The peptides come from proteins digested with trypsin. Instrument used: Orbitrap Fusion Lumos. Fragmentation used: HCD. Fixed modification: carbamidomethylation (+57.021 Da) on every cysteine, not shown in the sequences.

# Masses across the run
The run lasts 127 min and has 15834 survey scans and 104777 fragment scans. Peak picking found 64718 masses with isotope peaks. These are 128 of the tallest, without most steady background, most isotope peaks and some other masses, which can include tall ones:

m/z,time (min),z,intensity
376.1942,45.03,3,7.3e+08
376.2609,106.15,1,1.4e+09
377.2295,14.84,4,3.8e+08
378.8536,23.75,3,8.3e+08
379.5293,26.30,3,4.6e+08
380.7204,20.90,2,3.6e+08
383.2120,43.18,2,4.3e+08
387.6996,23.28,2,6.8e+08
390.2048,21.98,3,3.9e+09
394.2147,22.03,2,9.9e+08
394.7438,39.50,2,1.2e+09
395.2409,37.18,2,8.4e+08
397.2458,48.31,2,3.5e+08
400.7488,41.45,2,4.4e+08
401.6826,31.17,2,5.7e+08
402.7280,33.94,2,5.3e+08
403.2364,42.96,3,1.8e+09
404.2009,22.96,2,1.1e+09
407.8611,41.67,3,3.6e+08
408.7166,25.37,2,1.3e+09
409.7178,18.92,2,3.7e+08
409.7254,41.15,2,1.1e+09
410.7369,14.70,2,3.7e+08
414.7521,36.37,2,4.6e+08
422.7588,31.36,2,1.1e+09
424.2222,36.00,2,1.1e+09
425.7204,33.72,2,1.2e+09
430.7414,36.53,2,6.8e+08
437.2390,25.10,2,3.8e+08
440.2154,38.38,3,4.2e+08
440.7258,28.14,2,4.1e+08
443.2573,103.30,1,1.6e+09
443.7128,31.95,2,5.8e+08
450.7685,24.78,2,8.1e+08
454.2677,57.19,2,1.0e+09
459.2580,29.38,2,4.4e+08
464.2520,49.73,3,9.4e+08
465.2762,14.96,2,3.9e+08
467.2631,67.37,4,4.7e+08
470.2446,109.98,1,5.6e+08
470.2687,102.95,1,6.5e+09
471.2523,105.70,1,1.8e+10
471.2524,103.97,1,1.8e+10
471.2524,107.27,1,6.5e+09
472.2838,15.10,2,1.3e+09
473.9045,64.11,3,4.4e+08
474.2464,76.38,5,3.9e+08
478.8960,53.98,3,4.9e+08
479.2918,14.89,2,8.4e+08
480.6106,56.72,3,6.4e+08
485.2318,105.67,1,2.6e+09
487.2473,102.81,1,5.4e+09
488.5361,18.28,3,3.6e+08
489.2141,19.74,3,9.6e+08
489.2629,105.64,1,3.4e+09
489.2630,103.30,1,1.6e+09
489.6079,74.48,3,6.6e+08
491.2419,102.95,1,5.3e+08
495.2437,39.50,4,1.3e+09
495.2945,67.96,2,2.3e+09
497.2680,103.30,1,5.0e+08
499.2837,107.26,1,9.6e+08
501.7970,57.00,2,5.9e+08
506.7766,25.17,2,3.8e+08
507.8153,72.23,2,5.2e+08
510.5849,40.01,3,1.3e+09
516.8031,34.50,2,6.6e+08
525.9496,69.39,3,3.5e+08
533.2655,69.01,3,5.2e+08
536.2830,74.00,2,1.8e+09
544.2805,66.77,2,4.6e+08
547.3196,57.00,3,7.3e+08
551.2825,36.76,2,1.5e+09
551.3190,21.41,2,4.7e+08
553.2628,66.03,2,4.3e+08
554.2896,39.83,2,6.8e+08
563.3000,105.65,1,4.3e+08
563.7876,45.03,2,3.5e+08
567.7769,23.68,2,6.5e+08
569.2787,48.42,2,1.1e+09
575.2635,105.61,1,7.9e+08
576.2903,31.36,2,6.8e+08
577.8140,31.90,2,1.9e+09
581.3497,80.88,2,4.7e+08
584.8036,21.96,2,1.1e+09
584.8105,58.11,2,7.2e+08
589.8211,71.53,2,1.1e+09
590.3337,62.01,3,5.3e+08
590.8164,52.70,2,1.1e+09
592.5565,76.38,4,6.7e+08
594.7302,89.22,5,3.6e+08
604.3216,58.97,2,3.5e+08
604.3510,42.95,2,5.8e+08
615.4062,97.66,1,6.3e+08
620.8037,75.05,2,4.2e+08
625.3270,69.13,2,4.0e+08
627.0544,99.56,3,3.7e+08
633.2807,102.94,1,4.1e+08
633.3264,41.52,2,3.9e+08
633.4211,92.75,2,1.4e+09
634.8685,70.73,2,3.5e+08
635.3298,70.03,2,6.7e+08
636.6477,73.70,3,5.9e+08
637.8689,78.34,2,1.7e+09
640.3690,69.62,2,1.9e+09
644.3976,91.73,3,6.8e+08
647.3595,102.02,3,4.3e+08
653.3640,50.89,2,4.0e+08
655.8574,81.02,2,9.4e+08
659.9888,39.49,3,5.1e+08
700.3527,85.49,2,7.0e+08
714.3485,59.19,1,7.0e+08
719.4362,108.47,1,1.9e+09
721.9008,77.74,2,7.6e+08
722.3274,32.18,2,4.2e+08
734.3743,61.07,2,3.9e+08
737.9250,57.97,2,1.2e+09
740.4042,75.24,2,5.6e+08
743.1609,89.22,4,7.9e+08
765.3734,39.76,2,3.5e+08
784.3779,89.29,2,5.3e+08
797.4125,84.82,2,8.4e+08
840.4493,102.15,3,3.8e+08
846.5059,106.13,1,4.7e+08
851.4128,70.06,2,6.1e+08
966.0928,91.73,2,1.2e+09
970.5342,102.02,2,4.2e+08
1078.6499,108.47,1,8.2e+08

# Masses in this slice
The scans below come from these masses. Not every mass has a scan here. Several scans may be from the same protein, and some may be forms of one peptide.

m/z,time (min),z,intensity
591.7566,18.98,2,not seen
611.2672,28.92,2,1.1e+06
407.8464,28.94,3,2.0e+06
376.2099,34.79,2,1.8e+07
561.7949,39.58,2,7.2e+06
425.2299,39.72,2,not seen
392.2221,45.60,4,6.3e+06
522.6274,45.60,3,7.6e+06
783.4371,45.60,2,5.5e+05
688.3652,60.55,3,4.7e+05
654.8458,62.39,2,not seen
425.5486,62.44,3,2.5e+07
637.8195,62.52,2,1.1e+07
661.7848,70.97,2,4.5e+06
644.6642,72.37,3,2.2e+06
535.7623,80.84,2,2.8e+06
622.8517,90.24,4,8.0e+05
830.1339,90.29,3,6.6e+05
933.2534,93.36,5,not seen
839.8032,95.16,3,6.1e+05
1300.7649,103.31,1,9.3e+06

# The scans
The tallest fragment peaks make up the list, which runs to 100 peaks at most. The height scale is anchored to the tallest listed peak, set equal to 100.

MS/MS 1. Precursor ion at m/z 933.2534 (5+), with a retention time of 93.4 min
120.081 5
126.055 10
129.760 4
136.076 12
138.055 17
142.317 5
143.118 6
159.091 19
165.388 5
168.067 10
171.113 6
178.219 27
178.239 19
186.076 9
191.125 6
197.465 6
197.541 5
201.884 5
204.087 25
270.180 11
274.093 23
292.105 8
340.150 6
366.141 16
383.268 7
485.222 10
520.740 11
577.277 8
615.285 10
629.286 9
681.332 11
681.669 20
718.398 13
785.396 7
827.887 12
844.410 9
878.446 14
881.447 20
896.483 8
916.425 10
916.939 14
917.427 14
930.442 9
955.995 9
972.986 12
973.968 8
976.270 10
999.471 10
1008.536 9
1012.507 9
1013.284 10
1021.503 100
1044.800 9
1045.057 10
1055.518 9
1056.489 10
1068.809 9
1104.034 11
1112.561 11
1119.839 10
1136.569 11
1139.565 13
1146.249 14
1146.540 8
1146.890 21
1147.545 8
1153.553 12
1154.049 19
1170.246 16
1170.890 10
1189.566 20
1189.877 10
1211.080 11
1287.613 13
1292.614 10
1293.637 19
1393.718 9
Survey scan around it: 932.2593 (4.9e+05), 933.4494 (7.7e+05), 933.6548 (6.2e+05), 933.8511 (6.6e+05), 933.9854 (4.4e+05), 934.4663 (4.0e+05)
Proposed sequence: GLWEEVAPTLPDSHFDGILYDTYPLSEETWHTHQFNFIR at M+1
Posterior probability: 0.60
Ions assigned:
1021.503 → y16++
681.669 → y16+++ isotope
1154.049 → y18++ isotope
159.091 → immonium W
917.427 → b17-H2O++
136.076 → immonium Y
1153.553 → y18++
972.986 → y15++
1211.080 → y19++
681.332 → y16+++
615.285 → b5
1292.614 → y20++
916.425 → y14++
1012.507 → y16-H2O++
973.968 → b18-H2O++
785.396 → b7
171.113 → b2
143.118 → a2
120.081 → immonium F

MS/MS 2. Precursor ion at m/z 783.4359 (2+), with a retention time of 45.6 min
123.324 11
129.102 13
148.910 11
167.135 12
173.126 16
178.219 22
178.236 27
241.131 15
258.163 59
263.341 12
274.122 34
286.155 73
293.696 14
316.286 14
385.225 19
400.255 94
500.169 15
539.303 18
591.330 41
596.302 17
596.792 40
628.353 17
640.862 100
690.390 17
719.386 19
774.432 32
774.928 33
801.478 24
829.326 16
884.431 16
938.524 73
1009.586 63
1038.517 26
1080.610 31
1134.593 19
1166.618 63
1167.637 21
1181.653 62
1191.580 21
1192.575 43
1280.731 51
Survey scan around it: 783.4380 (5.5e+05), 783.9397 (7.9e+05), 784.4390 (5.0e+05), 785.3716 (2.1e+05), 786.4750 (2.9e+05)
Proposed sequence: WVVTAAHCIKPGVK
Posterior probability: 0.99
Ions assigned:
640.862 → y12++
400.255 → y4
286.155 → b2
938.524 → y8
1166.618 → b10
1181.653 → y11
258.163 → a2
1280.731 → y12
591.330 → y11++
274.122 → internal CI
774.928 → precursor-NH3++
774.432 → precursor-H2O++
1080.610 → y10
1038.517 → b9
801.478 → y7
385.225 → b3
539.303 → b5-H2O
690.390 → y13++
628.353 → b6
129.102 → y1-H2O

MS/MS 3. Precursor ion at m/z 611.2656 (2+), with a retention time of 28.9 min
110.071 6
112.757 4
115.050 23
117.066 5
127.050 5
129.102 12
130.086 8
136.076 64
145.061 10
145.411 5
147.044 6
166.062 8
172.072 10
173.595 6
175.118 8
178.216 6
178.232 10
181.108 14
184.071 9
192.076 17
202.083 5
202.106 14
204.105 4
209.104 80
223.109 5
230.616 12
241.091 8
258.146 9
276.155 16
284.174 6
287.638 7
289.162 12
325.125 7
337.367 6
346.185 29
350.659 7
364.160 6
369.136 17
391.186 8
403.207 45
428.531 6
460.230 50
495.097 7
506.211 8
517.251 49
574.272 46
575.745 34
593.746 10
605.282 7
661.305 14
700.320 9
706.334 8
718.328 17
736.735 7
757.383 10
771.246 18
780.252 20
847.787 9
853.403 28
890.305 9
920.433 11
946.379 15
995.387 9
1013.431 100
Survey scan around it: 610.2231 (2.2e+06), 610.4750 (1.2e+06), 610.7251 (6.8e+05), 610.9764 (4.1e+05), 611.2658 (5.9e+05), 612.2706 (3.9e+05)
Proposed sequence: AHCFTVDDEK
Posterior probability: 0.99
Ions assigned:
1013.431 → y8
209.104 → b2
575.745 → y9++
853.403 → y7
369.136 → b3
276.155 → y2
946.379 → b8
181.108 → a2
129.102 → y1-H2O
258.146 → y2-H2O
130.086 → y1-NH3
506.211 → y4
706.334 → y6
391.186 → y3
605.282 → y5
110.071 → immonium H

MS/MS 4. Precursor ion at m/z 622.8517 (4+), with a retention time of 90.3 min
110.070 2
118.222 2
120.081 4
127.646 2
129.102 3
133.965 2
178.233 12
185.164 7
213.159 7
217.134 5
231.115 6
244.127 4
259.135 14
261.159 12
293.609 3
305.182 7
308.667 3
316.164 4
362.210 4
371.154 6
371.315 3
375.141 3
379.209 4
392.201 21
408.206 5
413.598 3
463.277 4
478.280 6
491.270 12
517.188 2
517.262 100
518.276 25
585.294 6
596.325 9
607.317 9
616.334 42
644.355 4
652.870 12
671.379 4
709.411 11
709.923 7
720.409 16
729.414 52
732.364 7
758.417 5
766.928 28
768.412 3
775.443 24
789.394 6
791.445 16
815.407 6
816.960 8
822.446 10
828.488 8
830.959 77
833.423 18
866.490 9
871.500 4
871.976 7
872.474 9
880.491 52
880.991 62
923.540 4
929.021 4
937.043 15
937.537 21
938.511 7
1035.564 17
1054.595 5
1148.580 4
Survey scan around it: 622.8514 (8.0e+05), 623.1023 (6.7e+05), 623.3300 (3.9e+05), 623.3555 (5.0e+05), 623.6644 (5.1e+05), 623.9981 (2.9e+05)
Proposed sequence: KDIVTNNGVIHLIDQVLVPDSAK
Posterior probability: 0.99
Ions assigned:
517.262 → y5
830.959 → b15++
880.991 → b16++ isotope
880.491 → b16++
729.414 → y7
616.334 → y6
766.928 → b14++
937.537 → b17++ isotope
937.043 → b17++
259.135 → y5++
652.870 → b12++
709.411 → b13++
822.446 → b15-NH3++
872.474 → b16-NH3++ isotope
596.325 → b11++
828.488 → y8
185.164 → internal IV-CO
213.159 → internal IV
305.182 → y3
871.976 → b16-NH3++
371.154 → internal PDSA
758.417 → b14-NH3++
1054.595 → b10
644.355 → b12-NH3++
871.500 → b16-H2O++
244.127 → b2
671.379 → b6
308.667 → y6++
129.102 → y1-H2O
110.070 → immonium H
Another precursor seems to contribute: RDALEFTPFAIEVGFR, charge 3, m/z 623.33; its peaks: y3 379.209, y4 478.280, y5 607.317, y6 720.409, b6 732.364, y7 791.445, y8 938.511, y9 1035.564, b10 1148.580

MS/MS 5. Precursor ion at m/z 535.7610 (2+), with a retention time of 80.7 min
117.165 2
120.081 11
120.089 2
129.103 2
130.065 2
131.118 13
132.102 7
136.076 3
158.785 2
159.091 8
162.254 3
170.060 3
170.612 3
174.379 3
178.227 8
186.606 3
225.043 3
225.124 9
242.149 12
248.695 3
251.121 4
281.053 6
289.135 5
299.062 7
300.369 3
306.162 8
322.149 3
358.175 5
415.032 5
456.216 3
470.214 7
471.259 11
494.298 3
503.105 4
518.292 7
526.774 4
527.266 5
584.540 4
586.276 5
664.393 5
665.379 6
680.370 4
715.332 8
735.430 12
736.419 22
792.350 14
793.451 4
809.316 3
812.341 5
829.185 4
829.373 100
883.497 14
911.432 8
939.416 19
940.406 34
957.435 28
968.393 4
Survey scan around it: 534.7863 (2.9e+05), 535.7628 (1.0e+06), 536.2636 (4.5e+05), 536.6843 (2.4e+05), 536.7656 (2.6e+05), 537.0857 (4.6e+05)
Proposed sequence: not identified

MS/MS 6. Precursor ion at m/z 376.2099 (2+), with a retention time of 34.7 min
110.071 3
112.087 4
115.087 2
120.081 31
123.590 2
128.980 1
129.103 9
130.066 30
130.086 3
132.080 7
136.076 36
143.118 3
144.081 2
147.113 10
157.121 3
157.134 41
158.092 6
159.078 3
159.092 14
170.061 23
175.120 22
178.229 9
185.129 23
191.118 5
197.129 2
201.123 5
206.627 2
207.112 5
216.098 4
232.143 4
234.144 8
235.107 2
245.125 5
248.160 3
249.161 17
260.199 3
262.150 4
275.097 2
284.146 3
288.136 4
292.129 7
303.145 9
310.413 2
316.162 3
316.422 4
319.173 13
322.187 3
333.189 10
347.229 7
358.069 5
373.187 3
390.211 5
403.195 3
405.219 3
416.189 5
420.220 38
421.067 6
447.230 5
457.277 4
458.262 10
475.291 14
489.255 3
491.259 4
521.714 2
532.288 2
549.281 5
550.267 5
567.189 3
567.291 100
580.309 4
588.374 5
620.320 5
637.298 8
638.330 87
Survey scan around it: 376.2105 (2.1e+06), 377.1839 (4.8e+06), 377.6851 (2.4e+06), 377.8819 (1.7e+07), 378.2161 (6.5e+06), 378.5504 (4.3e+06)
Proposed sequence: IAFSASR
Posterior probability: 0.99
Ions assigned:
567.291 → y5
638.330 → y6
157.134 → a2
420.220 → y4
120.081 → immonium F
185.129 → b2
175.120 → y1
333.189 → y3
158.092 → y1-NH3
549.281 → y5-H2O
550.267 → y5-NH3
207.112 → internal FS-CO
245.125 → y2-NH3
620.320 → y6-H2O
262.150 → y2
112.087 → immonium R-NH3
159.078 → internal SA
316.162 → y3-NH3
284.146 → y5++
403.195 → y4-NH3
235.107 → internal FS

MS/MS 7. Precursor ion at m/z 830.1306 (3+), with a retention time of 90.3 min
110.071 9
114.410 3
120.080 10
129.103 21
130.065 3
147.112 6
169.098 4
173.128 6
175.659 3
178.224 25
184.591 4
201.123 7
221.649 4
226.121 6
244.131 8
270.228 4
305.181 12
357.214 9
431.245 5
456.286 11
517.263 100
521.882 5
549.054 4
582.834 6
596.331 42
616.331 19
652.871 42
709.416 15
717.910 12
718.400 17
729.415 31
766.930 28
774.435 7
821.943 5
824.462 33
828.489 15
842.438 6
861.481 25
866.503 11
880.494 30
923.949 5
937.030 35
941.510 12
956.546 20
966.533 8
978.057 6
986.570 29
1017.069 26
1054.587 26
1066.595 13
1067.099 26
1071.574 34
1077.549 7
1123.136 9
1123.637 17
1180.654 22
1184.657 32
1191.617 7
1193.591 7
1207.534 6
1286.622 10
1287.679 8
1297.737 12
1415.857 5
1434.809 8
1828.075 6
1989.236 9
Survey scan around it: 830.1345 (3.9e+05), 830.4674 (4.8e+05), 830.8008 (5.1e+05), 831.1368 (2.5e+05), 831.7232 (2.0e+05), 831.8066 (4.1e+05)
Same neutral mass as scan 4, at another charge and at about the same time. The peaks in common include scan 4's b14++, b16++, b17++, y3, y5, y6, y7 and y8.
Proposed sequence: KDIVTNNGVIHLIDQVLVPDSAK
Posterior probability: 0.99
Ions assigned:
517.263 → y5
652.871 → b12++
596.331 → b11++
937.030 → b17++
1071.574 → y10
824.462 → precursor-NH3+++
1184.657 → y11
729.415 → y7
880.494 → b16++
986.570 → b18++
766.930 → b14++
1067.099 → y20++ isotope
1017.069 → y19++
1054.587 → b10
1180.654 → y22++
129.103 → y1-H2O
956.546 → y9
616.331 → y6
1123.637 → y21++ isotope
828.489 → y8
709.416 → b13++
1066.595 → y20++
1297.737 → y12
941.510 → b9
717.910 → y13++
305.181 → y3
456.286 → b4
1123.136 → y21++
110.071 → immonium H
357.214 → b3
966.533 → y18++
244.131 → b2
1434.809 → y13
201.123 → y2-NH3
774.435 → y14++
147.112 → y1
978.057 → b18-NH3++
226.121 → b2-H2O
842.438 → b8
821.943 → b15-H2O++

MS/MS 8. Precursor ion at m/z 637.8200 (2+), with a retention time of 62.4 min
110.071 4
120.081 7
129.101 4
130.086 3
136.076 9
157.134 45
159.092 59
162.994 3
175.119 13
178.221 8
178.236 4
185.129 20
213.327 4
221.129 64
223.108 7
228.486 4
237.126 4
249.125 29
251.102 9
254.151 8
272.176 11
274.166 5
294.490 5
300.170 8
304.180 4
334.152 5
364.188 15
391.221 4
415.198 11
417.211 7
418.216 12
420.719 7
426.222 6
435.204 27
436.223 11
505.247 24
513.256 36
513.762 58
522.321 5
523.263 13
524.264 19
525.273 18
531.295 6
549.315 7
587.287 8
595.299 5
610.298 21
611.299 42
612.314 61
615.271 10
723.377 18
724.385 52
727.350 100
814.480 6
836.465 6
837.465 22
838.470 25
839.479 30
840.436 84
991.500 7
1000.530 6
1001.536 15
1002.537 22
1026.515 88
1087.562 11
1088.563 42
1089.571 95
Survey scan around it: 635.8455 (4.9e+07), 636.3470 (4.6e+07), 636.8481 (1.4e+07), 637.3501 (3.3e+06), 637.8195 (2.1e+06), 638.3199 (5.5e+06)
Proposed sequence: TFWLDVSHNR
Posterior probability: 0.99
Ions assigned:
727.350 → y6
1026.515 → y8
840.436 → y7
221.129 → a2
612.314 → y5
159.092 → immonium W
513.762 → y8++
513.256 → y4
249.125 → b2
435.204 → b3
505.247 → y8-NH3++
175.119 → y1
272.176 → internal WL-CO
415.198 → internal WLD
587.287 → y9++
300.170 → internal WL
120.081 → immonium F
420.719 → y7++
426.222 → y3
595.299 → y5-NH3
110.071 → immonium H

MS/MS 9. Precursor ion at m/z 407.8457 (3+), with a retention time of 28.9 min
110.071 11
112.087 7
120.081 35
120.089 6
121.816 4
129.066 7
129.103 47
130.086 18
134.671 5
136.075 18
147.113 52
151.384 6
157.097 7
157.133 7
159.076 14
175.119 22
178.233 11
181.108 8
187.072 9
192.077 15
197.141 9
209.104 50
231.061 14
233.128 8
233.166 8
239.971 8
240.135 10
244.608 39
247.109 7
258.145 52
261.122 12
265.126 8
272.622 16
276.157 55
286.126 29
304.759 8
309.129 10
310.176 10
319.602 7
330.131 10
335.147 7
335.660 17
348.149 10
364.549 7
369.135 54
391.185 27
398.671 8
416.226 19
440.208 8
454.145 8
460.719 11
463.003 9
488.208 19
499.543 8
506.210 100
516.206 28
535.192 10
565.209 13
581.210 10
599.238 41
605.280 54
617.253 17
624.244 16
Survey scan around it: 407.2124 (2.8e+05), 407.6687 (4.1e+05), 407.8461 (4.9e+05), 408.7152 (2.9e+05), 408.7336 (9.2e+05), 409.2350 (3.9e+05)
The same neutral mass as scan 3, at another charge and at about the same time. The peaks in common include scan 3's b2, b3, y2, y3, y4 and y5.
Proposed sequence: AHCFTVDDEK
Posterior probability: 0.99
Ions assigned:
506.210 → y4
276.157 → y2
369.135 → b3
605.280 → y5
258.145 → y2-H2O
147.113 → y1
209.104 → b2
129.103 → y1-H2O
599.238 → b5-H2O
120.081 → immonium F
516.206 → b4
391.185 → y3
488.208 → a4
130.086 → y1-NH3
617.253 → b5
231.061 → internal DD
110.071 → immonium H
309.129 → b5++
330.131 → internal VDD
181.108 → a2

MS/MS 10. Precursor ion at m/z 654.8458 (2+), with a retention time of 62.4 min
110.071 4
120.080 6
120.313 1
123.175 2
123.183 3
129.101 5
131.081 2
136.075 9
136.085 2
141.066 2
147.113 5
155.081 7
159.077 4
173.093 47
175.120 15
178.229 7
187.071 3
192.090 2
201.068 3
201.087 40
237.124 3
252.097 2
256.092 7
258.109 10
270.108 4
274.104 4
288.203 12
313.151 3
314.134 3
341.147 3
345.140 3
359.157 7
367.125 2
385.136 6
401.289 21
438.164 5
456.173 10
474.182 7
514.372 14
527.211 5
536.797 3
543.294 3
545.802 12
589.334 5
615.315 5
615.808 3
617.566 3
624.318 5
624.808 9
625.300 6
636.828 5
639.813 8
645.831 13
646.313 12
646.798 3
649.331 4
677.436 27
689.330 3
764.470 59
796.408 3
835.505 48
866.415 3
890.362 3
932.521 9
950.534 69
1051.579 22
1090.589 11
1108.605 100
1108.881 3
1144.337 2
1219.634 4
Proposed sequence: AEGTDASYILIR
Posterior probability: 0.99
Ions assigned:
1108.605 → y10
950.534 → y8
764.470 → y6
835.505 → y7
173.093 → a2
201.087 → b2
677.436 → y5
1051.579 → y9
401.289 → y3
175.120 → y1
514.372 → y4
545.802 → y10-H2O++
288.203 → y2
1090.589 → y10-H2O
258.109 → b3
456.173 → b5-H2O
932.521 → y8-H2O
136.075 → immonium Y
359.157 → b4
474.182 → b5
256.092 → internal GTD-H2O
527.211 → b6-H2O
274.104 → internal GTD
159.077 → internal GT
1219.634 → y11-H2O
341.147 → b4-H2O
345.140 → internal GTDA
187.071 → internal EG
131.081 → internal GT-CO
141.066 → internal GT-H2O

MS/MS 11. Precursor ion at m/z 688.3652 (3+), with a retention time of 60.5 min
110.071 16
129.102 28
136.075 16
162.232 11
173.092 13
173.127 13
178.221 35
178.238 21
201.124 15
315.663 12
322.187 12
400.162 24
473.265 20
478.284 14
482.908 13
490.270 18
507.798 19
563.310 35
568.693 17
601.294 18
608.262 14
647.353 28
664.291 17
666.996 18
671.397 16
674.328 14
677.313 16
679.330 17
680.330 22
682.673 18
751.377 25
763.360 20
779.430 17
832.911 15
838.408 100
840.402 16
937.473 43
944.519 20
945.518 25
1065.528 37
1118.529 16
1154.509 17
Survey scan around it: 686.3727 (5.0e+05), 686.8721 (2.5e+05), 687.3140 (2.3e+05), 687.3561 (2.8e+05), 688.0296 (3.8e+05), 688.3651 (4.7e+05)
Proposed sequence: HALKPSYSLQVSASDGVFR at M+1
Posterior probability: 0.90
Ions assigned:
838.408 → y8
937.473 → y9
1065.528 → y10
563.310 → b10++
647.353 → b12-H2O++
751.377 → y7
680.330 → y6
490.270 → b9-H2O++
779.430 → b7-H2O
110.071 → immonium H
136.075 → immonium Y
201.124 → internal SL
478.284 → y4
173.127 → internal SL-CO
322.187 → b3

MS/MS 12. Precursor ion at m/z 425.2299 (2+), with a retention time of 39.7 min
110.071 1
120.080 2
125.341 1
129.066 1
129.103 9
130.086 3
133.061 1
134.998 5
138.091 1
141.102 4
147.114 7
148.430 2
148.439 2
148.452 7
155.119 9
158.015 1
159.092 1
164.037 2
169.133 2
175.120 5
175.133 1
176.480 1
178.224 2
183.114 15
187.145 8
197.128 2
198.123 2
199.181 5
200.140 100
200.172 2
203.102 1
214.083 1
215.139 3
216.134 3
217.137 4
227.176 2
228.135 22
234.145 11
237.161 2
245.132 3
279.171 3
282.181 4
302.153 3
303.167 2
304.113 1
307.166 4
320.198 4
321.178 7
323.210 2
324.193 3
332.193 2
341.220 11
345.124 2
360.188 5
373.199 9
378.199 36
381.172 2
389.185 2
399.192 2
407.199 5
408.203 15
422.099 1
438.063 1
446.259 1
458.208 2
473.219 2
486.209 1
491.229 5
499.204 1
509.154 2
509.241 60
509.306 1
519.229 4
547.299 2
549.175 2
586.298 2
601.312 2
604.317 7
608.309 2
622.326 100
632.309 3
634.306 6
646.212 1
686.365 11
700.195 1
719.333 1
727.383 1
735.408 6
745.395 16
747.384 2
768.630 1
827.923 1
Proposed sequence: NLLMGSSK
Posterior probability: 0.99
Ions assigned:
200.140 → a2
622.326 → y6
509.241 → y5
378.199 → y4
228.135 → b2
341.220 → b3
234.145 → y2
129.103 → y1-H2O
321.178 → y3
604.317 → y6-H2O
147.114 → y1
735.408 → y7
360.188 → y4-H2O
491.229 → y5-H2O
199.181 → internal LL-CO
217.137 → internal LM-CO
216.134 → y2-H2O
302.153 → internal LMG
324.193 → b3-NH3
245.132 → internal LM
130.086 → y1-NH3
389.185 → internal LMGS
323.210 → b3-H2O
227.176 → internal LL
303.167 → y3-H2O

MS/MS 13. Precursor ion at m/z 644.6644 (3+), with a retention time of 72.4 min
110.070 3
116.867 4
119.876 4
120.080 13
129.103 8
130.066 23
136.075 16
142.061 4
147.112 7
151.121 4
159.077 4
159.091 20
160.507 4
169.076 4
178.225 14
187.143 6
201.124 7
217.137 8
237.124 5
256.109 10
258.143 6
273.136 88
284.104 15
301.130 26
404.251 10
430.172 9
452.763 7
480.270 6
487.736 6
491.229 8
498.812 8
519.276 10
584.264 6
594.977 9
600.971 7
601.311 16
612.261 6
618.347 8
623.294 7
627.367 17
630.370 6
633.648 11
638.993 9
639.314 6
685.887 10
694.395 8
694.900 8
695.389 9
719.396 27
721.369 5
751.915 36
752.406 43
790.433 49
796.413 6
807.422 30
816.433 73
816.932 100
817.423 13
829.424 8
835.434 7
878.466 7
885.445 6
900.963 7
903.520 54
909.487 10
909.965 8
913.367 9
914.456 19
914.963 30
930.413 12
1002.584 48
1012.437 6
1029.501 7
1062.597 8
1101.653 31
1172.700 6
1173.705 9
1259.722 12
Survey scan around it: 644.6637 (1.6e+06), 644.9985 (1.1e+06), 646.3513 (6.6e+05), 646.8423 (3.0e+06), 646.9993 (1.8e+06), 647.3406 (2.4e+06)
Proposed sequence: NWEDQSAVVLATVDKEK
Posterior probability: 0.99
Ions assigned:
816.932 → y15++ isotope
273.136 → a2
816.433 → y15++
903.520 → y8
790.433 → y7
1002.584 → y9
751.915 → y14++
1101.653 → y10
807.422 → y15-H2O++
719.396 → y6
301.130 → b2
130.066 → y2-NH3++
159.091 → immonium W
284.104 → b2-NH3
1259.722 → y12
404.251 → y3
685.887 → y13-NH3++
519.276 → y4
638.993 → precursor-NH3+++
1173.705 → y11 isotope
430.172 → b3
913.367 → b8-NH3
694.900 → y13++ isotope
694.395 → y13++
618.347 → y5
129.103 → y1-H2O
900.963 → y16-NH3++
147.112 → y1
201.124 → internal TV
1172.700 → y11
630.370 → y12++
1012.437 → b9-NH3
258.143 → y2-H2O
159.077 → internal SA

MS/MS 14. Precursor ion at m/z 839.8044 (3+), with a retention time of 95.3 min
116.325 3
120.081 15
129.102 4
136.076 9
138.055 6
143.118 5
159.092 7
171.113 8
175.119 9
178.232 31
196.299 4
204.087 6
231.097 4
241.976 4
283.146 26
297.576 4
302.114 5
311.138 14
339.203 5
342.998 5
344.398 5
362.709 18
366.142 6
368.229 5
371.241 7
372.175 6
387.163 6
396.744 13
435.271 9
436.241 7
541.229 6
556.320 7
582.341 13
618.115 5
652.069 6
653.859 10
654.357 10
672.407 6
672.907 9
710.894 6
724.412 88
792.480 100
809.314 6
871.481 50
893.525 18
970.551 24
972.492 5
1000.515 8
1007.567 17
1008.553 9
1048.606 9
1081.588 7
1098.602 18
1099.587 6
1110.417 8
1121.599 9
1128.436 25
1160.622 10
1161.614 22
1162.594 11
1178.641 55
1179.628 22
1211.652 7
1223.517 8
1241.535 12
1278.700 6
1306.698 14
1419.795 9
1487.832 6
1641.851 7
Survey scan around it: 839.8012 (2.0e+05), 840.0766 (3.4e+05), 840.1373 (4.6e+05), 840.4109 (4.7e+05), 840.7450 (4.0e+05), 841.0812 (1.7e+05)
Proposed sequence: AVSVGTAVHIIEELQVFPAGQPVR
Posterior probability: 0.90
Ions assigned:
724.412 → y7
871.481 → y8
970.551 → y9
1098.602 → y10
362.709 → y7++
120.081 → immonium F
1306.698 → b13
654.357 → b13++ isotope
653.859 → b13++
1048.606 → b11
175.119 → y1
1419.795 → b14
171.113 → b2
556.320 → y5
1081.588 → y10-NH3
436.241 → y8++
371.241 → y3
1278.700 → a13
372.175 → internal IEE
143.118 → a2
339.203 → b4-H2O
Another precursor seems to contribute: FYTEDGNWDLVGNNTPIFFIR, charge 3, m/z 840.08; its peaks: b2 311.138, y3 435.271, b4 541.229, y4 582.341, y6 792.480, y7 893.525, y8 1007.567, b9 1128.436

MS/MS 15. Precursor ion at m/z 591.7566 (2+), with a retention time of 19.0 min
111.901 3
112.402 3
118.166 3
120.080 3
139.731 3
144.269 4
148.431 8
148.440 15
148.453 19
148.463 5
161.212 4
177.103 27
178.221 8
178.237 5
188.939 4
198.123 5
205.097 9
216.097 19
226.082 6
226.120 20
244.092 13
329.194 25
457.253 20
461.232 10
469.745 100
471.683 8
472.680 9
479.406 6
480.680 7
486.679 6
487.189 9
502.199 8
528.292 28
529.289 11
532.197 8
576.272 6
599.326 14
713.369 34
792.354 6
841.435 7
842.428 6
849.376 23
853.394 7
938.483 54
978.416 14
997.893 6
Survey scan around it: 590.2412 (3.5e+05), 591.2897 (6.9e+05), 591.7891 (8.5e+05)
Proposed sequence: GFEGTDSNNNK
Posterior probability: 0.85
Ions assigned:
177.103 → a2
849.376 → y8
978.416 → y9
205.097 → b2
576.272 → y5
792.354 → y7
120.080 → immonium F

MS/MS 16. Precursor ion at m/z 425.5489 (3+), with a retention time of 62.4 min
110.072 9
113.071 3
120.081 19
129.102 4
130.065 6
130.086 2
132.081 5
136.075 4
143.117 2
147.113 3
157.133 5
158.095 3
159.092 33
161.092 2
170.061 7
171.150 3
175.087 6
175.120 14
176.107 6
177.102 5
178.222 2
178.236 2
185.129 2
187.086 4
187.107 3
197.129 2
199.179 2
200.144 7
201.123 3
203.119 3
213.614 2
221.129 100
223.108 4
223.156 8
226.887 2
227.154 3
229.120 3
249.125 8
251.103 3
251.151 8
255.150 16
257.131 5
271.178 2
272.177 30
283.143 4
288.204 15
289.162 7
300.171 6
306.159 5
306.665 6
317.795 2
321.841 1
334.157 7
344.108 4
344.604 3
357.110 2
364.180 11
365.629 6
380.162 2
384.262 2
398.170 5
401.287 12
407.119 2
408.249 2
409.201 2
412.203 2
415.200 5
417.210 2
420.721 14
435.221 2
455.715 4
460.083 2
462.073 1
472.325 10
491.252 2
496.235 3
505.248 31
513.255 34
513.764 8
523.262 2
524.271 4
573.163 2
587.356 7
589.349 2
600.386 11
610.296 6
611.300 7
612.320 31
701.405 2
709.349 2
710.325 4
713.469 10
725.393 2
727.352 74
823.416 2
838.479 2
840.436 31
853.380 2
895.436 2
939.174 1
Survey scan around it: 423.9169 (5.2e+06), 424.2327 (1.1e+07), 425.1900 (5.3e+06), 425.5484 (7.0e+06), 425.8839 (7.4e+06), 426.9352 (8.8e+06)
Same neutral mass as scan 8, at another charge and at about the same time. Shared peaks include that scan's b2, y1, y4, y5, y6, y7, y7++ and y8++.
Proposed sequence: TFWLDVSHNR
Posterior probability: 0.99
Ions assigned:
221.129 → a2
727.352 → y6
513.255 → y4
159.092 → immonium W
840.436 → y7
505.248 → y8-NH3++
612.320 → y5
272.177 → internal WL-CO
120.081 → immonium F
420.721 → y7++
175.120 → y1
364.180 → y6++
110.072 → immonium H
513.764 → y8++
249.125 → b2
289.162 → y2
334.157 → internal FW
306.665 → y5++
300.171 → internal WL
415.200 → internal WLD
306.159 → internal FW-CO
257.131 → y4++
710.325 → y6-NH3
187.107 → internal VS
158.095 → y1-NH3
201.123 → internal LD-CO
496.235 → y4-NH3
229.120 → internal LD
213.614 → y3++
409.201 → y3-NH3
709.349 → y6-H2O
823.416 → y7-NH3
412.203 → y7-NH3++

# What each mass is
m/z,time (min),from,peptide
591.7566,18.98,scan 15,GFEGTDSNNNK
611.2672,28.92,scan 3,AHCFTVDDEK
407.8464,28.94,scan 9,AHCFTVDDEK
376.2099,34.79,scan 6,IAFSASR
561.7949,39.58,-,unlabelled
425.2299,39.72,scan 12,NLLMGSSK
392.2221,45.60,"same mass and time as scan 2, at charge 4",WVVTAAHCIKPGVK
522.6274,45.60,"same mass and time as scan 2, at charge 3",WVVTAAHCIKPGVK
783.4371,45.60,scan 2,WVVTAAHCIKPGVK
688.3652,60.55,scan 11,HALKPSYSLQVSASDGVFR at M+1
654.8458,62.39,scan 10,AEGTDASYILIR
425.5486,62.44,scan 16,TFWLDVSHNR
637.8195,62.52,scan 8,TFWLDVSHNR
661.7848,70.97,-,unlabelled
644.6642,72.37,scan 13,NWEDQSAVVLATVDKEK
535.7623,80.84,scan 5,unlabelled
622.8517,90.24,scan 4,KDIVTNNGVIHLIDQVLVPDSAK
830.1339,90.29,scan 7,KDIVTNNGVIHLIDQVLVPDSAK
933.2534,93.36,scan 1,GLWEEVAPTLPDSHFDGILYDTYPLSEETWHTHQFNFIR at M+1 (uncertain)
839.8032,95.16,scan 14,AVSVGTAVHIIEELQVFPAGQPVR
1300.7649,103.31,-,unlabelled